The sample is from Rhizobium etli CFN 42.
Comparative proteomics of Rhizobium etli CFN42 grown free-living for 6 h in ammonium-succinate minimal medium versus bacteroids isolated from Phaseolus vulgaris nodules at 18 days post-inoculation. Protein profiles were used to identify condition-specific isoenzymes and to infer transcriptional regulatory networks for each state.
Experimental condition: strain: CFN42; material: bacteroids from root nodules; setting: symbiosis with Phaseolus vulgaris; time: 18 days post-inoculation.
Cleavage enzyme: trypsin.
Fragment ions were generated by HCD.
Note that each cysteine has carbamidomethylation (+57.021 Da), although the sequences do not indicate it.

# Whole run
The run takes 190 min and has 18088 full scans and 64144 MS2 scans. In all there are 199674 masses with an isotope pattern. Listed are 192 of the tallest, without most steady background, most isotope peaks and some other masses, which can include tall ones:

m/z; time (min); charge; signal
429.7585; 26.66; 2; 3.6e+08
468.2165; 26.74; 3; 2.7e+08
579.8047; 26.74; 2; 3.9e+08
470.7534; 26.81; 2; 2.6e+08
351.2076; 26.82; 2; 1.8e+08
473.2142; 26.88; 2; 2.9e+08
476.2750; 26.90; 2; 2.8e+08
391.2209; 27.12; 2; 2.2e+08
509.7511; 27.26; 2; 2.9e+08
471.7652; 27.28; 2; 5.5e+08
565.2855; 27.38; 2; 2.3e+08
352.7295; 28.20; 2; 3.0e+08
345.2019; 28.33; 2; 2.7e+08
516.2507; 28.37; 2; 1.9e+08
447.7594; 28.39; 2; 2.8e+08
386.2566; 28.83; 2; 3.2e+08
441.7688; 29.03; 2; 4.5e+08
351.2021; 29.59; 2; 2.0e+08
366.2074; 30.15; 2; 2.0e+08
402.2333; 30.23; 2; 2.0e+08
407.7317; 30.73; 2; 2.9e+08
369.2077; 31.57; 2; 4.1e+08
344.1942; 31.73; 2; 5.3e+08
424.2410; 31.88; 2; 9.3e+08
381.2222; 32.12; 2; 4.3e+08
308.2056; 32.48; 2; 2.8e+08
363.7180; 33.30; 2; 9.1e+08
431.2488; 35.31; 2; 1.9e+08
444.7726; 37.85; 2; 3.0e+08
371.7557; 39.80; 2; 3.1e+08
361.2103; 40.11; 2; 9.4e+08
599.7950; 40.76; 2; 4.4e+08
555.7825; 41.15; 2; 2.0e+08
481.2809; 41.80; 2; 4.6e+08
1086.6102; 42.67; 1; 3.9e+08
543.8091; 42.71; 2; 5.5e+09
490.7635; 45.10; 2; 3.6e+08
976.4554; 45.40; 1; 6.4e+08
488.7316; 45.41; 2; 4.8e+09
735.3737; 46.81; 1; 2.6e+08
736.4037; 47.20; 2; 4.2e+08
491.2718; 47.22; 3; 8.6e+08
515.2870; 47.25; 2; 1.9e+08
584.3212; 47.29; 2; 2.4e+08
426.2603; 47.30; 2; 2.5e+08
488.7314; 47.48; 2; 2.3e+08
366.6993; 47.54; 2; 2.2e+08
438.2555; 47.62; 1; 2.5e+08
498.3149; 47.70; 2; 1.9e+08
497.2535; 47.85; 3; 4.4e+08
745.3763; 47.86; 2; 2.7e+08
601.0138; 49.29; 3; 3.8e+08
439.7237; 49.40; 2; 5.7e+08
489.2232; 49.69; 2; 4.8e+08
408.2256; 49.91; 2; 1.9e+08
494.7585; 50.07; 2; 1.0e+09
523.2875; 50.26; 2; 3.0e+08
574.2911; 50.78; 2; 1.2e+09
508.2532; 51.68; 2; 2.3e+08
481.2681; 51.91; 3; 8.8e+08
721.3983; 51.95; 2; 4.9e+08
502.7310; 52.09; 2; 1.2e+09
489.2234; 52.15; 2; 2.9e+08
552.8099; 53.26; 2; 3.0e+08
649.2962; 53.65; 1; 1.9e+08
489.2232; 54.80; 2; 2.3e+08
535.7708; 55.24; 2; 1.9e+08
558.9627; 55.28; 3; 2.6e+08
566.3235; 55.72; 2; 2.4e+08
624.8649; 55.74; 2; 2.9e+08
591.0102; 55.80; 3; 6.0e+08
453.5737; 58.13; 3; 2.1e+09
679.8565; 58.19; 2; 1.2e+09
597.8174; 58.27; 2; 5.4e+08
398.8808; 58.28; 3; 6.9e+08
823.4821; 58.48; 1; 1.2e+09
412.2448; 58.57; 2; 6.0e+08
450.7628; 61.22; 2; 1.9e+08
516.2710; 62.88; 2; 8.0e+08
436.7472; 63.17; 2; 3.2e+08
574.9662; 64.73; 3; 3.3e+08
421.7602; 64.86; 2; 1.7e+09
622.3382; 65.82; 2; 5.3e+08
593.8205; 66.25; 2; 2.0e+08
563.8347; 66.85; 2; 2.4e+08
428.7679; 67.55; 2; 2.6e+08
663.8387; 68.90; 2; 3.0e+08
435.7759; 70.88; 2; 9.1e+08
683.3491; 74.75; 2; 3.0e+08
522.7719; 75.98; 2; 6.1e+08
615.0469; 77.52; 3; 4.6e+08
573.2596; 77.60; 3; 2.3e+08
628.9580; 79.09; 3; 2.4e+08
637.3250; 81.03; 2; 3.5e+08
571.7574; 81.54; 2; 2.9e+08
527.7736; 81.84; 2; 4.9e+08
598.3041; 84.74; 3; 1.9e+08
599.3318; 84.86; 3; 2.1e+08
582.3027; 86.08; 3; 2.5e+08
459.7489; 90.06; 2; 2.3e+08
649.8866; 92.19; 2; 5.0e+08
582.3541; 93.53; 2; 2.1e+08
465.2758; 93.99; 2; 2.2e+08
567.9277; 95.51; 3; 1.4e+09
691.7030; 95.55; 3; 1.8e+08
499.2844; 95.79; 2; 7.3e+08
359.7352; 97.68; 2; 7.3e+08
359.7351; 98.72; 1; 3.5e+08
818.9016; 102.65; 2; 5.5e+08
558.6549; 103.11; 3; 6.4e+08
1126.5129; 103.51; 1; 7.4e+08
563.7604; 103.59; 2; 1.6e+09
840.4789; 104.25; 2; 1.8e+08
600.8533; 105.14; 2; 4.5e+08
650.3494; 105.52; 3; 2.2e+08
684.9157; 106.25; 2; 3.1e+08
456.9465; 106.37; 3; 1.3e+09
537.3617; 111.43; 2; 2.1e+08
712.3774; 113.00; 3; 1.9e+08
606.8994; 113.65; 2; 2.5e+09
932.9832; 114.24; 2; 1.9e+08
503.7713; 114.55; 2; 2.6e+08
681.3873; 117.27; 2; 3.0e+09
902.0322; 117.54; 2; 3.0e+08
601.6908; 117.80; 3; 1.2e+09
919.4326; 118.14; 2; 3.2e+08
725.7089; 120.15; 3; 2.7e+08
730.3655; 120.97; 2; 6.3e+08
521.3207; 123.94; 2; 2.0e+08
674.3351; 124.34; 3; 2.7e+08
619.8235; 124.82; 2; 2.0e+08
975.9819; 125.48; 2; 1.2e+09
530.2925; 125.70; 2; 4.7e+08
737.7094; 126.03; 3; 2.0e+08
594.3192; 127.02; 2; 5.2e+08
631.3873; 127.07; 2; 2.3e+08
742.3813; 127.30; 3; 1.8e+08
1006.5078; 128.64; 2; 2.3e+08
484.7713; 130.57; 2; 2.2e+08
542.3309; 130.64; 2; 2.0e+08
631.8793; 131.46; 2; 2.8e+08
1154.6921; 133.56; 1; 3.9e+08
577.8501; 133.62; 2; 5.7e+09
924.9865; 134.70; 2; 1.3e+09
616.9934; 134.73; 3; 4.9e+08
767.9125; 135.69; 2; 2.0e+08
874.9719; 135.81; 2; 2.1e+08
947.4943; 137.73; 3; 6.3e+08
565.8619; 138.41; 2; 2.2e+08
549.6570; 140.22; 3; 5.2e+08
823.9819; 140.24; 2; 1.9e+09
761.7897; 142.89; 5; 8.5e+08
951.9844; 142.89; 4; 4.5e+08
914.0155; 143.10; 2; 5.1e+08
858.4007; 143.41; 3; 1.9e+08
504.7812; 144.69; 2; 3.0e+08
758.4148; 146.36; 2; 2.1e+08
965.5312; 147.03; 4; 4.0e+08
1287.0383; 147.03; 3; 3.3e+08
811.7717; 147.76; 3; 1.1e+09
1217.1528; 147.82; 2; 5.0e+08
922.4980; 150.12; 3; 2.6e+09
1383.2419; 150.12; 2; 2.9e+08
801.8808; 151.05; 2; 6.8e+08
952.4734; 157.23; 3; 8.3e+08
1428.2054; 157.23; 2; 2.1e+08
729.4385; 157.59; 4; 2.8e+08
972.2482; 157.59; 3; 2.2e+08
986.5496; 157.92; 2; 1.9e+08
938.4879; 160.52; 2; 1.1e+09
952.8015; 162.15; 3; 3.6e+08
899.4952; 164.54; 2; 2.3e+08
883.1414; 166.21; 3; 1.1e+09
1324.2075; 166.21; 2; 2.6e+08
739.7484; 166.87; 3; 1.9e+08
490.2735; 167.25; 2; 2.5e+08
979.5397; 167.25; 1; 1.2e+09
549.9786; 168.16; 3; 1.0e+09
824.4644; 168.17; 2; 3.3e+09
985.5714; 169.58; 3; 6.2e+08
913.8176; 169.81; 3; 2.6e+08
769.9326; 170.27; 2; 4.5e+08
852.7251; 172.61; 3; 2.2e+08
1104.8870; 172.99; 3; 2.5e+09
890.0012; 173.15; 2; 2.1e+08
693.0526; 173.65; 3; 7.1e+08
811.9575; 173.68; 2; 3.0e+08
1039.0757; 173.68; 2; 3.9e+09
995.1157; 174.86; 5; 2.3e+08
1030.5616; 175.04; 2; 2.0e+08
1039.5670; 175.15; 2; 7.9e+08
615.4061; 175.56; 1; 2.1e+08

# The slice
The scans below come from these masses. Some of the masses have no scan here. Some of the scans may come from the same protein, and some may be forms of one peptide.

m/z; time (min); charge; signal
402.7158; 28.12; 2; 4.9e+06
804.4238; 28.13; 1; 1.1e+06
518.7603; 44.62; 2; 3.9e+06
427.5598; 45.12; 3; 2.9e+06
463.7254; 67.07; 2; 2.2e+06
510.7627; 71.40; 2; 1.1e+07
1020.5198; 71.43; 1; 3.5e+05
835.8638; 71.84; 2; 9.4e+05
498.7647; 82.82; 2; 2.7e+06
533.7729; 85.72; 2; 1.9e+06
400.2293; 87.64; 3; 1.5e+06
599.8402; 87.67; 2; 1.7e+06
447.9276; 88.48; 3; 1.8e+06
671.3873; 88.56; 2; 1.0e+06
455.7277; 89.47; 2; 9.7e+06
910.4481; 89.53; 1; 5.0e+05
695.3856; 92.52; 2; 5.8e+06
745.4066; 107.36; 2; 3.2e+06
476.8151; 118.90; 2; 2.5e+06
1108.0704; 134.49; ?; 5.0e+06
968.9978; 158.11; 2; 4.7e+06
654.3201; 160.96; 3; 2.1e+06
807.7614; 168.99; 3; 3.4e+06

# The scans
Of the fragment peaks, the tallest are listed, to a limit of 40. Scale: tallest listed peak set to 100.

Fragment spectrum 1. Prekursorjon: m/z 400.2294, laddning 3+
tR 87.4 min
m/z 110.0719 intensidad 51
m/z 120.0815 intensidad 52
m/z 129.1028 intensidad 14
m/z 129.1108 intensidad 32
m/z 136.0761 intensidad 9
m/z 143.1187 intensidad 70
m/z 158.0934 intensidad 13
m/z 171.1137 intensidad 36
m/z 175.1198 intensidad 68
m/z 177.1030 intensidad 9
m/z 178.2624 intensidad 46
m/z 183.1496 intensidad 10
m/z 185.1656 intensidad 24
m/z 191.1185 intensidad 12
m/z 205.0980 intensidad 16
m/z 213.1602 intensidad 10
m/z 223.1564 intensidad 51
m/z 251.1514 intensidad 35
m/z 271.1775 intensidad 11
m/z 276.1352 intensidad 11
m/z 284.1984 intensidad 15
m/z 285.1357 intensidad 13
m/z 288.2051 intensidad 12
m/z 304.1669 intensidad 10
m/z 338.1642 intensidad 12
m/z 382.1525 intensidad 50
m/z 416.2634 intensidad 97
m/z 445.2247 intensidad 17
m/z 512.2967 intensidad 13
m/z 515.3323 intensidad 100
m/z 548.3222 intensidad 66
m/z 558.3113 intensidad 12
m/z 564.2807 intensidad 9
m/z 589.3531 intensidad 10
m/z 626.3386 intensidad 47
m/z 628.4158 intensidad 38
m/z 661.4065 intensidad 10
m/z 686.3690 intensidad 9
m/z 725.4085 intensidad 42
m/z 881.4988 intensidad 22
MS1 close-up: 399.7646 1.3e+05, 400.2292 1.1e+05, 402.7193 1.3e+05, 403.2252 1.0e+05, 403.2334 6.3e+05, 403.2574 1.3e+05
Candidate: VAFGVVNLSHR
Posterior probability: 0.99
Protein: Hypothetical conserved protein (RHE_PC00136, Q2K1I0)
Fragment ions: 143.12 a2, 175.12 y1, 120.08 Imm-F, 110.07 Imm-H, 626.34 y5, 725.41 y6, 171.11 b2, 881.50 y8, 158.09 y1-NH3, 512.30 y4, 276.14 internal-AFG, 304.17 internal-FGV

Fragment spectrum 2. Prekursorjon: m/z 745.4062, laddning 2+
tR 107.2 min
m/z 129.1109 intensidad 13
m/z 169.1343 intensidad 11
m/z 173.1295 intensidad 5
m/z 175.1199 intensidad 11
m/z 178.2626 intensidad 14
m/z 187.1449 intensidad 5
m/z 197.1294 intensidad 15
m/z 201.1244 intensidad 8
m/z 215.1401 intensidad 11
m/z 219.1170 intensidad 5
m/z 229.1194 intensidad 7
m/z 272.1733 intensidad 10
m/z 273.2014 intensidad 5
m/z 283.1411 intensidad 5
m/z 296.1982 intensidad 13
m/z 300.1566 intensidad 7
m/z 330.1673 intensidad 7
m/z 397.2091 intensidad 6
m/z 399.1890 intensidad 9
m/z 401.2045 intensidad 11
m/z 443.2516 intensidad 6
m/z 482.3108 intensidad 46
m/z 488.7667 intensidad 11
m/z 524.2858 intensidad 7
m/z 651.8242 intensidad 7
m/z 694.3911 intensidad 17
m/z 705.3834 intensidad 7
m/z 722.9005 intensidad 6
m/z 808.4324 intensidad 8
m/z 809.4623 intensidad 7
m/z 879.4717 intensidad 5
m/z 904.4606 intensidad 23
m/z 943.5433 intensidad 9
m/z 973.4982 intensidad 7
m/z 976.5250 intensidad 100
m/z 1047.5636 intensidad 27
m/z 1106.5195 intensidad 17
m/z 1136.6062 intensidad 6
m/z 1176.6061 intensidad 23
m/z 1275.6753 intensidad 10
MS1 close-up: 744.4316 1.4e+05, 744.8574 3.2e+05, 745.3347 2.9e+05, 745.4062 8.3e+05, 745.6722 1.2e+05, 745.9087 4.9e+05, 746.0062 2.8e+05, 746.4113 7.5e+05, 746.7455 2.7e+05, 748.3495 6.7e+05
Candidate: ITVEAPANPDPLPR
Posterior probability: 0.99
Protein: Hypothetical conserved protein (RHE_PC00136, Q2K1I0)
Fragment ions: 976.53 y9, 482.31 y4, 1047.56 y10, 1176.61 y11, 694.39 y6, 197.13 b2-H2O, 296.20 b3-H2O, 175.12 y1, 488.77 y9 2+, 401.20 internal-TVEA, 215.14 b2, 272.17 y2, 1275.68 y12, 201.12 internal-TV, 808.43 y7, 524.29 y10 2+, 330.17 internal-TVE, 300.16 internal-VEA, 229.12 internal-VE, 443.25 b4, 397.21 internal-VEAP, 187.14 a2, 283.14 internal-PAN, 173.13 internal-TV-CO, 879.47 y8

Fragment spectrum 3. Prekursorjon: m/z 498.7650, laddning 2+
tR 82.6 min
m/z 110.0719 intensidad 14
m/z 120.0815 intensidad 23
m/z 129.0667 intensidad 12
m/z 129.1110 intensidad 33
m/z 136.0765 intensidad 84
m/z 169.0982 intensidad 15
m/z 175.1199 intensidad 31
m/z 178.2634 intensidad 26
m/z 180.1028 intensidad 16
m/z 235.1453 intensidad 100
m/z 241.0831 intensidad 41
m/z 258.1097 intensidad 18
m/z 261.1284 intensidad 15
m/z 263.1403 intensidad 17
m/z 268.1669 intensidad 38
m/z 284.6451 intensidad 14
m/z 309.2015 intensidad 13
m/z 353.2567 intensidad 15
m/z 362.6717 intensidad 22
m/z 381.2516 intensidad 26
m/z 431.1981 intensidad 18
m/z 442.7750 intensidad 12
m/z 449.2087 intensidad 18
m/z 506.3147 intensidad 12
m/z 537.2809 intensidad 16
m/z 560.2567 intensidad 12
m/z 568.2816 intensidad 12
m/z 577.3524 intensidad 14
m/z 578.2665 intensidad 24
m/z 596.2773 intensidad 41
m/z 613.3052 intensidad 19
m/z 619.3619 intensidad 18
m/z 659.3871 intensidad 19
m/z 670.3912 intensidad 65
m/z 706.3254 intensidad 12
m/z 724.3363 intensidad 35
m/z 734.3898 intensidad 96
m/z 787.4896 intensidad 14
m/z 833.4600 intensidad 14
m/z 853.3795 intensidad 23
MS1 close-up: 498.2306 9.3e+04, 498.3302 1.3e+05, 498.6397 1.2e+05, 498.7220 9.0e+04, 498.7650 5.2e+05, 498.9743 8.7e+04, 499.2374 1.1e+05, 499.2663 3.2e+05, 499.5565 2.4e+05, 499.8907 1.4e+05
Candidate: YVDAIM[Oxidation]IR
Posterior probability: 0.99
Protein: Ornithine carbamoyltransferase (argF, Q2KCV0)
Fragment ions: 235.15 a2, 734.39 y6, 136.08 Imm-Y, 670.39 y6-CH4SO, 175.12 y1, 431.20 b4-H2O, 619.36 y5, 449.21 b4, 263.14 b2, 833.46 y7

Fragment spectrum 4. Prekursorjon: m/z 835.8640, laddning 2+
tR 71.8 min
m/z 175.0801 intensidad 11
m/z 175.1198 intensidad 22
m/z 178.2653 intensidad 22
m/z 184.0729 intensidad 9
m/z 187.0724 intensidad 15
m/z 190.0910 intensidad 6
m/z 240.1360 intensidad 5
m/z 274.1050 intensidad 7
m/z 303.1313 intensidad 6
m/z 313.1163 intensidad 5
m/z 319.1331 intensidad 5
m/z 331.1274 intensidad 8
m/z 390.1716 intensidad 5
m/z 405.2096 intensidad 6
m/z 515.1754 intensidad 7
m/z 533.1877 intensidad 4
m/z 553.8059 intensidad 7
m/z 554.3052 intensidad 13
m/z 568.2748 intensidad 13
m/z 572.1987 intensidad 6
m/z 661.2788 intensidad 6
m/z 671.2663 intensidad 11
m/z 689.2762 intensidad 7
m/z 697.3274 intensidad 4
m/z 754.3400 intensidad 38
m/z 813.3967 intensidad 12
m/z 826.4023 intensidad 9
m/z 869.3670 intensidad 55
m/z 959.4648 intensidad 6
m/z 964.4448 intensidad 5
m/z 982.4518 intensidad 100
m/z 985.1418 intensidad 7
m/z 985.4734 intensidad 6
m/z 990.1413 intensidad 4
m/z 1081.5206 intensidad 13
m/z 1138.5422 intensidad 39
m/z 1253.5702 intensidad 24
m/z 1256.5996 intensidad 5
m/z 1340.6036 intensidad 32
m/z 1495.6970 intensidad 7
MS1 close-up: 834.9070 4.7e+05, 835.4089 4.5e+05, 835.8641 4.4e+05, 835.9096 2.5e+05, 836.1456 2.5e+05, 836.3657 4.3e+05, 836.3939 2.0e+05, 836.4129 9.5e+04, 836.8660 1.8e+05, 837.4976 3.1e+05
Candidate: GSGESDGVIDGEYTER
Posterior probability: 0.99
Protein: Hypothetical conserved protein (RHE_PC00136, Q2K1I0)
Fragment ions: 982.45 y8, 869.37 y7, 1138.54 y10, 754.34 y6, 1340.60 y12, 1253.57 y11, 175.12 y1, 187.07 internal-GE, 1081.52 y9, 568.27 y4, 671.27 b8-H2O, 184.07 b3-H2O, 331.13 b4, 689.28 b8, 274.11 internal-SGE, 515.18 b6-H2O, 405.21 y3, 303.13 a4, 661.28 a8, 572.20 b7-H2O, 313.12 b4-H2O, 964.44 y8-H2O, 533.19 b6

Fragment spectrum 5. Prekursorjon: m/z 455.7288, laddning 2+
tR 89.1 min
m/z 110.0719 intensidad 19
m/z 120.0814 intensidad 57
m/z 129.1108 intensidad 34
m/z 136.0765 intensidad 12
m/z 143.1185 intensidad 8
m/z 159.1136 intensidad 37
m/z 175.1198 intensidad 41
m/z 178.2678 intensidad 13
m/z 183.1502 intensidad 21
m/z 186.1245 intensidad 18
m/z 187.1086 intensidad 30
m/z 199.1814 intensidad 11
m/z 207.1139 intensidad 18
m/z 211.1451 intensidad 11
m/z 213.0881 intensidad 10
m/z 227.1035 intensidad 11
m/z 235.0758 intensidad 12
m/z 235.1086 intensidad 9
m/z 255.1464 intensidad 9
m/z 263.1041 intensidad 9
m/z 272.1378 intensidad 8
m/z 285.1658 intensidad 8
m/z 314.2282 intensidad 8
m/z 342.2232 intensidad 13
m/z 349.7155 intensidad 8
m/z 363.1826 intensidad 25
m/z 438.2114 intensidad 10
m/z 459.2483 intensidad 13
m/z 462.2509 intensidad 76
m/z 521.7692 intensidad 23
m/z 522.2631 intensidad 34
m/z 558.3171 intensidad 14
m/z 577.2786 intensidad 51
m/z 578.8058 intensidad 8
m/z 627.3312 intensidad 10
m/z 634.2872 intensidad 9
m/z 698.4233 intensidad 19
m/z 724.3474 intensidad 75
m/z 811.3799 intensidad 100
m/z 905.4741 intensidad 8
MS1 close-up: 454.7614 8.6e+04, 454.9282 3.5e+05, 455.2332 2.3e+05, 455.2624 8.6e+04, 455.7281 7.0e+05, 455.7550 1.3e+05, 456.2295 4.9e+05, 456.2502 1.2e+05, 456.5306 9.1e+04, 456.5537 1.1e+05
Candidate: VSFDVGMR
Posterior probability: 0.99
Protein: Ornithine carbamoyltransferase (argF, Q2KCV0)
Fragment ions: 811.38 y7, 462.25 y4, 724.35 y6, 120.08 Imm-F, 577.28 y5, 175.12 y1, 159.11 a2, 187.11 b2, 363.18 y3, 207.11 internal-SF-CO, 235.11 internal-SF, 263.10 internal-FD

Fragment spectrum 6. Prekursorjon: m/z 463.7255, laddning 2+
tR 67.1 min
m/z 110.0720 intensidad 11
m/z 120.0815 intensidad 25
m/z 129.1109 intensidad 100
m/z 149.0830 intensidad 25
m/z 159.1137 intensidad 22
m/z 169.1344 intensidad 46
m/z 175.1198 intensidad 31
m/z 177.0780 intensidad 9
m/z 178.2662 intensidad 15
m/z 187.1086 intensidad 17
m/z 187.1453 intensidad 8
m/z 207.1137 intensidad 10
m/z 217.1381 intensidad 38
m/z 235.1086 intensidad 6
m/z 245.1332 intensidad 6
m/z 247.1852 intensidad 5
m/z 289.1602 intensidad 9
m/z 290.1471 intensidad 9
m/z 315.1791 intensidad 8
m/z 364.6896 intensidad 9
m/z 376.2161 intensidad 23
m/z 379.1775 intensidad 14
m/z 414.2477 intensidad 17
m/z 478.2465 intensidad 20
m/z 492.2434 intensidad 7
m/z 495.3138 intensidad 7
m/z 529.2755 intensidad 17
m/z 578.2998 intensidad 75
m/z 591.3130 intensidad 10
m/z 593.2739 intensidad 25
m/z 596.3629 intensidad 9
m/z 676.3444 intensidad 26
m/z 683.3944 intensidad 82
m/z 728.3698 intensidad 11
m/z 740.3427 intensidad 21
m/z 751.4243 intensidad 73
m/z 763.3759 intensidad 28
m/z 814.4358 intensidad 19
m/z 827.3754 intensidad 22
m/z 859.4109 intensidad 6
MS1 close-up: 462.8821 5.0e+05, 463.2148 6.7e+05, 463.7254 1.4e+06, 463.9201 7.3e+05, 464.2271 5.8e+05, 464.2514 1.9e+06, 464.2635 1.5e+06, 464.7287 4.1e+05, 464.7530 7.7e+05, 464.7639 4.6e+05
Compared with scan 5, this peptide measures about 15.99 Da heavier. The peaks in common include that scan's b2 and y1. Moved by the same mass: that scan's y3 to 379.18, y4 to 478.25, y5 to 593.27, y6 to 740.34, y7 to 827.38.
Candidate: VSFDVGM[Oxidation]R
Posterior probability: 0.99
Protein: Ornithine carbamoyltransferase (argF, Q2KCV0)
Fragment ions: 175.12 y1, 763.38 y7-CH4SO, 676.34 y6-CH4SO, 593.27 y5, 120.08 Imm-F, 827.38 y7, 159.11 a2, 740.34 y6, 478.25 y4, 187.11 b2, 414.25 y4-CH4SO, 529.28 y5-CH4SO, 379.18 y3, 315.18 y3-CH4SO

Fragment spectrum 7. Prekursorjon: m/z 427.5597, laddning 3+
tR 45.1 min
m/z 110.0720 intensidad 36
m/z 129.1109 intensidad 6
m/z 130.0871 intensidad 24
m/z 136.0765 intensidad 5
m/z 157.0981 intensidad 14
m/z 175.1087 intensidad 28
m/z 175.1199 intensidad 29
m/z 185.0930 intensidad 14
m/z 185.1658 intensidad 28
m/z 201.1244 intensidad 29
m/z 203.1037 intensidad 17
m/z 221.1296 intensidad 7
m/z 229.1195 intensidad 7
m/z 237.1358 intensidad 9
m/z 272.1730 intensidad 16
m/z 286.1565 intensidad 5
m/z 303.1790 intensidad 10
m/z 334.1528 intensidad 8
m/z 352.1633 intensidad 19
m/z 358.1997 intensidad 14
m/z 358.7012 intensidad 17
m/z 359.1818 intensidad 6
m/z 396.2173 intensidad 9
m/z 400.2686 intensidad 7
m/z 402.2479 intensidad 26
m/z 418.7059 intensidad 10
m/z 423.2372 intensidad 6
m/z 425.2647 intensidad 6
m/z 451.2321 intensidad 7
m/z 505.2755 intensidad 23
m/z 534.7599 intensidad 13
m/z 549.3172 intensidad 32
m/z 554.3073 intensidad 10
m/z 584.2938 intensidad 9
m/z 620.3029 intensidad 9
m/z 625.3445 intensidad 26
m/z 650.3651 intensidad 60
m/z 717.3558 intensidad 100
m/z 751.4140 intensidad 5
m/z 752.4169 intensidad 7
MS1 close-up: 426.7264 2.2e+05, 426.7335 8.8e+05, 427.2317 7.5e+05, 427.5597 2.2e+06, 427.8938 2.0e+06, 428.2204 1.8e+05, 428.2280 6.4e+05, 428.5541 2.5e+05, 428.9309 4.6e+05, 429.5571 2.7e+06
Candidate: LVDVHPDGTATR
Posterior probability: 0.99
Protein: Hypothetical conserved protein (RHE_PC00136, Q2K1I0)
Fragment ions: 717.36 y7, 110.07 Imm-H, 175.12 y1, 185.17 a2, 505.28 y5, 352.16 internal-DVH, 534.76 y10 2+, 418.71 y8-H2O 2+, 620.30 y6, 584.29 y11 2+, 451.23 internal-VDVH, 359.18 y7 2+

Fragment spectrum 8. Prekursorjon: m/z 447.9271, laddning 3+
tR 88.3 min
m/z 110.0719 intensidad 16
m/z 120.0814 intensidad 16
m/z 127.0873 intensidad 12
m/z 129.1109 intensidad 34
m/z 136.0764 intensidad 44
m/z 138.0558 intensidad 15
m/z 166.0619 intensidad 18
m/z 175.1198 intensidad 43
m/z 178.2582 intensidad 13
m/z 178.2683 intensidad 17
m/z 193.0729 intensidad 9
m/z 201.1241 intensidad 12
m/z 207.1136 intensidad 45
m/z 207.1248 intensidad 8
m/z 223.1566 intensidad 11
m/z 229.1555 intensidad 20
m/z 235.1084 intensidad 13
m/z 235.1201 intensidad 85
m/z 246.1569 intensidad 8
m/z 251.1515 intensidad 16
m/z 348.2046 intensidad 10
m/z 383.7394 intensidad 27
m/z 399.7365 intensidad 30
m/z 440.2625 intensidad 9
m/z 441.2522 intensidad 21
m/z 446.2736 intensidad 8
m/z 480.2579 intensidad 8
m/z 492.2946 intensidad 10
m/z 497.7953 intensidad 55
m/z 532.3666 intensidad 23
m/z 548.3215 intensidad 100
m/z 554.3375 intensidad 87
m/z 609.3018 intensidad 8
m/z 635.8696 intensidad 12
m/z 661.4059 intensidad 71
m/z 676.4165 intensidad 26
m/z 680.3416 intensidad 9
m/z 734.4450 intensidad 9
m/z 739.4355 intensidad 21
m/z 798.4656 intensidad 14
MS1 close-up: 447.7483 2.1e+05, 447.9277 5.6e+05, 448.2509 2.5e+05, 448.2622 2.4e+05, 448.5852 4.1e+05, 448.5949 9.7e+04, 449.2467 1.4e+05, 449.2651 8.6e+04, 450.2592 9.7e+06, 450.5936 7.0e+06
Candidate: AYILDAVRPAPR
Posterior probability: 0.99
Protein: Hypothetical conserved protein (RHE_PC00136, Q2K1I0)
Fragment ions: 554.34 y10 2+, 497.80 y9 2+, 207.11 a2, 136.08 Imm-Y, 175.12 y1, 383.74 y7 2+, 441.25 y8 2+, 235.11 b2, 635.87 y11 2+, 440.26 y4

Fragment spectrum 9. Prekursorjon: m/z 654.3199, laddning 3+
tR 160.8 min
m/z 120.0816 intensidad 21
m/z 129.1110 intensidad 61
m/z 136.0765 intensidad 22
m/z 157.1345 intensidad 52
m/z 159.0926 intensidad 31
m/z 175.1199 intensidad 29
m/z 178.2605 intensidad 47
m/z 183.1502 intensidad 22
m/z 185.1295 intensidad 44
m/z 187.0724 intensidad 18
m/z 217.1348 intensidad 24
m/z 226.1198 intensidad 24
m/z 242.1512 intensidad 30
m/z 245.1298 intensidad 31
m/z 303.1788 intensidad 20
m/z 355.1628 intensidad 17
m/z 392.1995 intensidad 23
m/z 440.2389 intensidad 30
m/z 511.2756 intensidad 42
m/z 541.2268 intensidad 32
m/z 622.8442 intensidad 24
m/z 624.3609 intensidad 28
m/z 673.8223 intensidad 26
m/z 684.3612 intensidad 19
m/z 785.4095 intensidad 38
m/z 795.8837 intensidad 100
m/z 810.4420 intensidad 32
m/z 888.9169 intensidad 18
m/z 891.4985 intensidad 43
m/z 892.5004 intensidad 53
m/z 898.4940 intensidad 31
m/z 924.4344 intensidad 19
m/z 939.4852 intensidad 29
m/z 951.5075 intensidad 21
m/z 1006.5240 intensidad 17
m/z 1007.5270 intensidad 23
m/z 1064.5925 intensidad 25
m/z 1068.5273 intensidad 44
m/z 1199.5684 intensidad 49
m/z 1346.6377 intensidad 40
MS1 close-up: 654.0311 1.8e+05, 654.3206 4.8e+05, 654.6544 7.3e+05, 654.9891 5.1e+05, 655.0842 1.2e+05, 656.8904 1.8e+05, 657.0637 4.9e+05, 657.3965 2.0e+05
Candidate: LAGEPFFMEEWLAHQR
Posterior probability: 0.99
Protein: Hypothetical conserved protein (RHE_PC00136, Q2K1I0)
Fragment ions: 795.88 y12 2+, 157.13 a2, 1199.57 y9, 1068.53 y8, 185.13 b2, 511.28 y4, 1346.64 y10, 810.44 y6, 245.13 internal-PF, 159.09 Imm-W, 440.24 y3, 242.15 b3, 939.49 y7, 175.12 y1, 624.36 y5, 673.82 y10 2+, 217.13 internal-PF-CO, 392.20 internal-PFF, 120.08 Imm-F, 303.18 y2, 924.43 y15 2+, 888.92 y14 2+, 187.07 internal-GE, 355.16 internal-AGEP

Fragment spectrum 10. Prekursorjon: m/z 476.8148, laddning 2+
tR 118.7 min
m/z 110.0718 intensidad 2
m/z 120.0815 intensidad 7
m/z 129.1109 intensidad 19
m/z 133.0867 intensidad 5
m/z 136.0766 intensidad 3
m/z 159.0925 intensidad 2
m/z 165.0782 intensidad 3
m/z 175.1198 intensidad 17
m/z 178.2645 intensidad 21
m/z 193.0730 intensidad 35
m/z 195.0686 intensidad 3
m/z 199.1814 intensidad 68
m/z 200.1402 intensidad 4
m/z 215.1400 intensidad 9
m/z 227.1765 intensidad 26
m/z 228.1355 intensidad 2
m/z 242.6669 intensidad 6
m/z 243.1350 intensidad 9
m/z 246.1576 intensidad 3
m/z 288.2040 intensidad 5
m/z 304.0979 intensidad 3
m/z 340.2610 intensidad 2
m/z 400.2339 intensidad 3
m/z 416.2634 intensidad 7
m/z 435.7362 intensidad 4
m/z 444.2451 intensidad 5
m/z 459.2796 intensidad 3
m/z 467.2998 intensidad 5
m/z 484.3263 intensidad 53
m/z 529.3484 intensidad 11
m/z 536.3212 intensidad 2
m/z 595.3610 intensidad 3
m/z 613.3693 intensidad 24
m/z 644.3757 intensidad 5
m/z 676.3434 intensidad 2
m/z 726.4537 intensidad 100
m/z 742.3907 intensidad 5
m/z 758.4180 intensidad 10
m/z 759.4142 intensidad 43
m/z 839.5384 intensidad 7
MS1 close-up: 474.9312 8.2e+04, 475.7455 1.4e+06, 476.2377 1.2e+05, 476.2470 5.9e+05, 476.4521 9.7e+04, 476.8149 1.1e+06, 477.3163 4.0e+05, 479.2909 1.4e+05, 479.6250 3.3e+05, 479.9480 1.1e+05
Candidate: LIIEPLVR
Posterior probability: 0.99
Protein: Probable nicotinate-nucleotide pyrophosphorylase [carboxylating] (nadC, Q2JZX3)
Fragment ions: 726.45 y6, 199.18 a2, 484.33 y4, 227.18 b2, 613.37 y5, 175.12 y1, 243.14 internal-IE, 215.14 internal-IE-CO, 839.54 y7, 242.67 y4 2+, 467.30 y4-NH3, 595.36 y5-H2O, 340.26 b3

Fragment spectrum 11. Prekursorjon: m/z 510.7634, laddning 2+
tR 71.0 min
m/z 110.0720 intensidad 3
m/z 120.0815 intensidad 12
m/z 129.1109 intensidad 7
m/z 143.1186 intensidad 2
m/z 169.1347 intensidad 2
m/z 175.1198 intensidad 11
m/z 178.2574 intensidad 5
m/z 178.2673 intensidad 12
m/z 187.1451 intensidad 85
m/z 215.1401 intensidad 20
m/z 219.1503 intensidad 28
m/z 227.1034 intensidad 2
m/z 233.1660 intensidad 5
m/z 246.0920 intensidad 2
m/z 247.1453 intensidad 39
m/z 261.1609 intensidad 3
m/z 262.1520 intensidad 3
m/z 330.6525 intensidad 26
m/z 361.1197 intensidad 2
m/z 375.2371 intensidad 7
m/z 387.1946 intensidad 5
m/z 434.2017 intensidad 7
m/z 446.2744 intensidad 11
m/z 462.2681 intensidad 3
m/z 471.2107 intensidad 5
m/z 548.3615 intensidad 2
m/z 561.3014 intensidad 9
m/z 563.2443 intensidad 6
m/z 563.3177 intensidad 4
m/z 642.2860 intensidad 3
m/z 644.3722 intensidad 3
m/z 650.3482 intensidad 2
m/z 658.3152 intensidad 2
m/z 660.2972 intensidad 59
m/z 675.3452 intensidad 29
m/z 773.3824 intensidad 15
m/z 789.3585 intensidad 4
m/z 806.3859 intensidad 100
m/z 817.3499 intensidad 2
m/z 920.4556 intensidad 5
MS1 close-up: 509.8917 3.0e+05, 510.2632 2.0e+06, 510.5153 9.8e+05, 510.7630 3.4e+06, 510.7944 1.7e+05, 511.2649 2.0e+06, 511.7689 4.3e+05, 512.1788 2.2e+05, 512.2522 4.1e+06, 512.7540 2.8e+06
Candidate: TIMNDALSR
Posterior probability: 0.99
Protein: Ornithine carbamoyltransferase (argF, Q2KCV0)
Fragment ions: 806.39 y7, 187.15 a2, 675.35 y6, 215.14 b2, 446.27 y4, 175.12 y1, 561.30 y5, 375.24 y3, 789.36 y7-NH3, 262.15 y2, 361.12 internal-MND, 658.32 y6-NH3, 246.09 internal-MN

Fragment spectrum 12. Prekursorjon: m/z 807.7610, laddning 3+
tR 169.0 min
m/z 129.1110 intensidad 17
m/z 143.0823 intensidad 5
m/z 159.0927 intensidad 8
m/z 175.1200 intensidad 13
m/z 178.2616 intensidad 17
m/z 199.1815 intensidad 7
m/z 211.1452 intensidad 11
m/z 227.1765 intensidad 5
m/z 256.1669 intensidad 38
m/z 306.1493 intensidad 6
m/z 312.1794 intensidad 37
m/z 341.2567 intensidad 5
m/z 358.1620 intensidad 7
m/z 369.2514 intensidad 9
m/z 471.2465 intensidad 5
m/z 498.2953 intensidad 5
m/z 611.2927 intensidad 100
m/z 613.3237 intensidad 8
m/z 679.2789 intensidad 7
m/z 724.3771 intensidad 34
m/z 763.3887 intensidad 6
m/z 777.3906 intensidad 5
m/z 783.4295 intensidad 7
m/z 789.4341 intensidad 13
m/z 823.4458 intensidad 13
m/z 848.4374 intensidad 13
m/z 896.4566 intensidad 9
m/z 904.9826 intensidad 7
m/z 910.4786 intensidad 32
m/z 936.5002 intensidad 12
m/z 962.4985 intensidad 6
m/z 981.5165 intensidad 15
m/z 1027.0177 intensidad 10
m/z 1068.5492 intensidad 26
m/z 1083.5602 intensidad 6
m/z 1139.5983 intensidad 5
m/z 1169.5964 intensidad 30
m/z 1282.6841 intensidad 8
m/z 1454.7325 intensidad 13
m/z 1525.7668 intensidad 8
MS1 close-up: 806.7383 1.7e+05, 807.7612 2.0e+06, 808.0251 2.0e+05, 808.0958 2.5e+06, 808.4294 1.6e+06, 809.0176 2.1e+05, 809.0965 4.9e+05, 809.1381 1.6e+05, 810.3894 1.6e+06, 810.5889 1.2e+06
Candidate: AALLEDLGLAGDITSASVIPSDHR
Posterior probability: 0.99
Protein: Probable nicotinate-nucleotide pyrophosphorylase [carboxylating] (nadC, Q2JZX3)
Fragment ions: 611.29 y5, 256.17 b3, 312.18 y2, 724.38 y6, 910.48 y8, 1169.60 y11, 1068.55 y10, 981.52 y9, 848.44 y17 2+, 823.45 y7, 1454.73 y14, 175.12 y1, 211.15 internal-IP, 1027.02 y20 2+, 369.25 b4, 1525.77 y15, 1282.68 y12, 613.32 b6, 358.16 internal-LED, 199.18 internal-LL-CO, 783.43 b8, 904.98 y18 2+, 306.15 y5 2+, 962.50 y19 2+, 1083.56 y21 2+, 763.39 y15 2+, 227.18 internal-LL, 471.25 internal-LLED, 341.26 a4, 1139.60 b12, 143.08 b2, 498.30 b5

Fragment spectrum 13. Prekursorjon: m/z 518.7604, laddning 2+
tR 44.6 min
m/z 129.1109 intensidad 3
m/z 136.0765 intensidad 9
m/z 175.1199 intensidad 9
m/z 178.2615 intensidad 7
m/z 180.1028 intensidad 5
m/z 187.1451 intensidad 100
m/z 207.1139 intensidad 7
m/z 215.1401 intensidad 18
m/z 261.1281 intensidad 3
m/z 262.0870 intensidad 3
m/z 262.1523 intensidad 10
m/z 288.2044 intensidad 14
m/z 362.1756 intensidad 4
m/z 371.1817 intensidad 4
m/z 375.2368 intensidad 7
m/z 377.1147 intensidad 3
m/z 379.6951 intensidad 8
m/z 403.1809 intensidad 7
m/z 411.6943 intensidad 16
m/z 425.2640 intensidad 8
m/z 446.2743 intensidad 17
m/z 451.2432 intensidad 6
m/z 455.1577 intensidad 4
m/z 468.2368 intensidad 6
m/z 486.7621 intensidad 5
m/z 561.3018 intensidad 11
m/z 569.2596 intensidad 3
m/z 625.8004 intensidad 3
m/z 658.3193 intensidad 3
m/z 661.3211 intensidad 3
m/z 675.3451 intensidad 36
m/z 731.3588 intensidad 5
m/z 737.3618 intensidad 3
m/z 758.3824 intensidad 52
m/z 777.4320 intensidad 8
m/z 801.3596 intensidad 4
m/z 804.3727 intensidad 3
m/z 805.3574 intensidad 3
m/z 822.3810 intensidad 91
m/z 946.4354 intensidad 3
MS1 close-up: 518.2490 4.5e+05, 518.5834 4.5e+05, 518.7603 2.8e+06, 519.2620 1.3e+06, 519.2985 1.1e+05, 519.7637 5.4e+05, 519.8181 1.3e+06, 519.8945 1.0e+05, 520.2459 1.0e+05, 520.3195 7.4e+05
Compared with scan 11, the neutral mass is about 15.99 Da heavier. Shared peaks include that scan's b2, y1, y2, y3, y4, y5 and y6. Moved by the same mass: that scan's y7 to 822.38.
Candidate: TIM[Oxidation]NDALSR
Posterior probability: 0.99
Protein: Ornithine carbamoyltransferase (argF, Q2KCV0)
Fragment ions: 187.15 a2, 822.38 y7, 758.38 y7-CH4SO, 675.35 y6, 215.14 b2, 446.27 y4, 411.69 y7 2+, 561.30 y5, 262.15 y2, 175.12 y1, 379.70 y7-CH4SO 2+, 403.18 y7-NH3 2+, 375.24 y3, 468.24 y8 2+, 486.76 precursor-CH4SO 2+, 362.18 b3, 262.09 internal-M[Oxidation]N, 805.36 y7-NH3, 377.11 internal-M[Oxidation]ND, 261.13 internal-IM[Oxidation], 804.37 y7-H2O, 658.32 y6-NH3

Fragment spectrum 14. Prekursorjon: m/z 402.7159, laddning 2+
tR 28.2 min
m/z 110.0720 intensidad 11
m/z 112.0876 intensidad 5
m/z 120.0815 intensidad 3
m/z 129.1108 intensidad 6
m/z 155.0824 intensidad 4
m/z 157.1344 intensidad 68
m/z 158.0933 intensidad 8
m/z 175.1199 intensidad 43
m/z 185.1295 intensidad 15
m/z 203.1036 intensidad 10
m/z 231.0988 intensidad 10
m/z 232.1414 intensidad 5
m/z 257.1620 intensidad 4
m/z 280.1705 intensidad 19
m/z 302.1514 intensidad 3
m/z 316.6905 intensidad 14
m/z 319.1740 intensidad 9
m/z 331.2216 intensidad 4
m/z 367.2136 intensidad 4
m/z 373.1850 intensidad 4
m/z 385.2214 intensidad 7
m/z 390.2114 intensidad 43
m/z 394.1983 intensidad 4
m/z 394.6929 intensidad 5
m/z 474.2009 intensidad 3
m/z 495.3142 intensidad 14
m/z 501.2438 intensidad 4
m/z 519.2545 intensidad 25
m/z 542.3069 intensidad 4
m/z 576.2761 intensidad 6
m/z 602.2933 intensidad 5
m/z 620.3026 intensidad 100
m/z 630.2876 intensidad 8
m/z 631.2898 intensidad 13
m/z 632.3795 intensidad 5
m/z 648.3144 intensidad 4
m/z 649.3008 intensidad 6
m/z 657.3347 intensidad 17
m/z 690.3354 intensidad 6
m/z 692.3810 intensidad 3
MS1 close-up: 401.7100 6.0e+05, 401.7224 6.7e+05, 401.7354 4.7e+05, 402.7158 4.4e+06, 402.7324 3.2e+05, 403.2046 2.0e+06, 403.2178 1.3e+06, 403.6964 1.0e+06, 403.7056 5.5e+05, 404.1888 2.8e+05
Candidate: AITEASGR
Posterior probability: 0.99
Protein: Probable nicotinate-nucleotide pyrophosphorylase [carboxylating] (nadC, Q2JZX3)
Fragment ions: 620.30 y6, 157.13 a2, 175.12 y1, 390.21 y4, 519.25 y5, 185.13 b2, 203.10 internal-TE-CO, 231.10 internal-TE, 319.17 y3, 158.09 y1-NH3, 602.29 y6-H2O, 232.14 y2, 112.09 Imm-R-NH3, 394.20 precursor-NH3 2+, 501.24 y5-H2O, 373.19 y4-NH3

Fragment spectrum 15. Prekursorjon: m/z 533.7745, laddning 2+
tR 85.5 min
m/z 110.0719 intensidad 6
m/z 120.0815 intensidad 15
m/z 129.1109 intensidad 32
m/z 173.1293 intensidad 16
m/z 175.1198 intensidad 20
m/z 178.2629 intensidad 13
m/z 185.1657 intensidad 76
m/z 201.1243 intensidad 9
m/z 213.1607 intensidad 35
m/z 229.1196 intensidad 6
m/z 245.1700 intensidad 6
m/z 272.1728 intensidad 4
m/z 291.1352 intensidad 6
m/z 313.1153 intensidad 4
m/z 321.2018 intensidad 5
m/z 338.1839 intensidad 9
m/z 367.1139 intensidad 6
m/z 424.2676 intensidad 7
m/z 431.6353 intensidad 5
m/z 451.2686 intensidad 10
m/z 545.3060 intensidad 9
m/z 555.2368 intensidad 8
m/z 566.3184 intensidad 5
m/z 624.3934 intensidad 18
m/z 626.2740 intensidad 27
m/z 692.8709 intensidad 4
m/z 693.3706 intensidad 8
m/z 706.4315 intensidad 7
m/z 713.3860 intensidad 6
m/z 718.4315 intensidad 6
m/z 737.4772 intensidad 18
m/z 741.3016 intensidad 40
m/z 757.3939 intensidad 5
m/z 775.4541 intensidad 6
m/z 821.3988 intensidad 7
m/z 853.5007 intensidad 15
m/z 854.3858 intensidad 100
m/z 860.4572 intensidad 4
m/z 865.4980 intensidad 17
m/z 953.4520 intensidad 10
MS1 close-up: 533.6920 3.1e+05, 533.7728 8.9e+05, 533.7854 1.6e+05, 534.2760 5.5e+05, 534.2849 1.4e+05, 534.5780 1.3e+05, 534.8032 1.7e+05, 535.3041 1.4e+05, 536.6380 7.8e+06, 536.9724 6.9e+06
Candidate: LVLDACGYR
Posterior probability: 0.99
Protein: Hypothetical conserved protein (RHE_PC00136, Q2K1I0)
Fragment ions: 854.39 y7, 185.17 a2, 741.30 y6, 213.16 b2, 626.27 y5, 175.12 y1, 953.45 y8, 338.18 y2, 201.12 internal-LD-CO, 555.24 y4, 229.12 internal-LD

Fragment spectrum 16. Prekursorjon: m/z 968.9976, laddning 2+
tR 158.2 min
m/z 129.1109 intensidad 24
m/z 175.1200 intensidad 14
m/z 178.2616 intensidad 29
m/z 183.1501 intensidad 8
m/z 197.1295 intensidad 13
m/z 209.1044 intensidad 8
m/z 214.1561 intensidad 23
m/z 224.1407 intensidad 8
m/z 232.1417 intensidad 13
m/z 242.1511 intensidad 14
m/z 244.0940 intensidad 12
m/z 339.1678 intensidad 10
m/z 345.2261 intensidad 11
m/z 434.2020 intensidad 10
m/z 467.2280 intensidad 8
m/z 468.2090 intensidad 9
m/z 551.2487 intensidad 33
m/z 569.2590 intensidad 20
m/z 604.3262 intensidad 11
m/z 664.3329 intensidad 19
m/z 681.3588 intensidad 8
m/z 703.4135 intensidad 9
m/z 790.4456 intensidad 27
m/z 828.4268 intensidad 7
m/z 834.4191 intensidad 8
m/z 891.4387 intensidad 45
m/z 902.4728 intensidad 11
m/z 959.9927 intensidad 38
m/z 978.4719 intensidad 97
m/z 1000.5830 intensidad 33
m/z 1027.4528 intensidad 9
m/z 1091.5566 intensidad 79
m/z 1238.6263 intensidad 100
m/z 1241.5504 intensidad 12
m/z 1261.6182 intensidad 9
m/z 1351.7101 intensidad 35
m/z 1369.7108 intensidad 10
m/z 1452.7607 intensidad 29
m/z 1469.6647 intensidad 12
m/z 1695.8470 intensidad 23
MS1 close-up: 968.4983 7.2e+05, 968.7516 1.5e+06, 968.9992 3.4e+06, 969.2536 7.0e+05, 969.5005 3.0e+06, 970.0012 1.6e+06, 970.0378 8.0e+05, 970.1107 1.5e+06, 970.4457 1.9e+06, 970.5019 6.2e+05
Candidate: QLGGETLFLSGTEMQLGR
Posterior probability: 0.99
Protein: Ornithine carbamoyltransferase (argF, Q2KCV0)
Fragment ions: 1238.63 y11, 978.47 y9, 1091.56 y10, 891.44 y8, 959.99 precursor-H2O 2+, 1351.71 y12, 1452.76 y13, 1695.85 y16, 214.16 a2, 569.26 b6-NH3, 242.15 b2, 175.12 y1, 232.14 y2, 244.09 internal-GGE, 604.33 y5, 345.23 y3, 339.17 b4-NH3, 468.21 b5-NH3, 834.42 y7, 681.36 b7-H2O, 467.23 b5-H2O, 224.14 b2-H2O, 828.43 b8-H2O

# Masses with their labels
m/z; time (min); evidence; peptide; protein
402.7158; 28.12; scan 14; AITEASGR; nadC
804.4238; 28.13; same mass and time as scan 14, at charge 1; AITEASGR; nadC
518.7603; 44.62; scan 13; TIM[Oxidation]NDALSR; argF
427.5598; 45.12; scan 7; LVDVHPDGTATR; Hypothetical conserved protein (Q2K1I0)
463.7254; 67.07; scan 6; VSFDVGM[Oxidation]R; argF
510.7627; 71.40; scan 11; TIMNDALSR; argF
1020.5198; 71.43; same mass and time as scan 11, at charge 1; TIMNDALSR; argF
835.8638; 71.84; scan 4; GSGESDGVIDGEYTER; Hypothetical conserved protein (Q2K1I0)
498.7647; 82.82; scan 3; YVDAIM[Oxidation]IR; argF
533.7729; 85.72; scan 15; LVLDACGYR; Hypothetical conserved protein (Q2K1I0)
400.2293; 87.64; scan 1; VAFGVVNLSHR; Hypothetical conserved protein (Q2K1I0)
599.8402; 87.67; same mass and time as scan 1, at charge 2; VAFGVVNLSHR; Hypothetical conserved protein (Q2K1I0)
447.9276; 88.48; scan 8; AYILDAVRPAPR; Hypothetical conserved protein (Q2K1I0)
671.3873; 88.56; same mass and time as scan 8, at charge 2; AYILDAVRPAPR; Hypothetical conserved protein (Q2K1I0)
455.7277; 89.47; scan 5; VSFDVGMR; argF
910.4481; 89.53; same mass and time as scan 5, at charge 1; VSFDVGMR; argF
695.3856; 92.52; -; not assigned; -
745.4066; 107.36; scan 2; ITVEAPANPDPLPR; Hypothetical conserved protein (Q2K1I0)
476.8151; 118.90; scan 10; LIIEPLVR; nadC
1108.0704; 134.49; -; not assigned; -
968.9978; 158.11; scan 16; QLGGETLFLSGTEMQLGR; argF
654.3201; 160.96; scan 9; LAGEPFFMEEWLAHQR; Hypothetical conserved protein (Q2K1I0)
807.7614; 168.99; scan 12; AALLEDLGLAGDITSASVIPSDHR; nadC

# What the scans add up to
- Scans 1, 2, 4, 7, 8, 9 and 15: 7 peptides of Hypothetical conserved protein (RHE_PC00136, Q2K1I0). These scans cover residues 77-92, 197-212, 308-319, 435-457, 476-484 and 532-545 of its 667 residues.
- Scans 3, 5, 6, 11, 13 and 16: 4 peptides of Ornithine carbamoyltransferase (argF, Q2KCV0). These scans cover residues 19-27, 58-83 and 97-104 of its 304 residues.
- Scans 10, 12 and 14: 3 peptides of Probable nicotinate-nucleotide pyrophosphorylase [carboxylating] (nadC, Q2JZX3). These scans cover residues 9-40 and 239-246 of its 288 residues.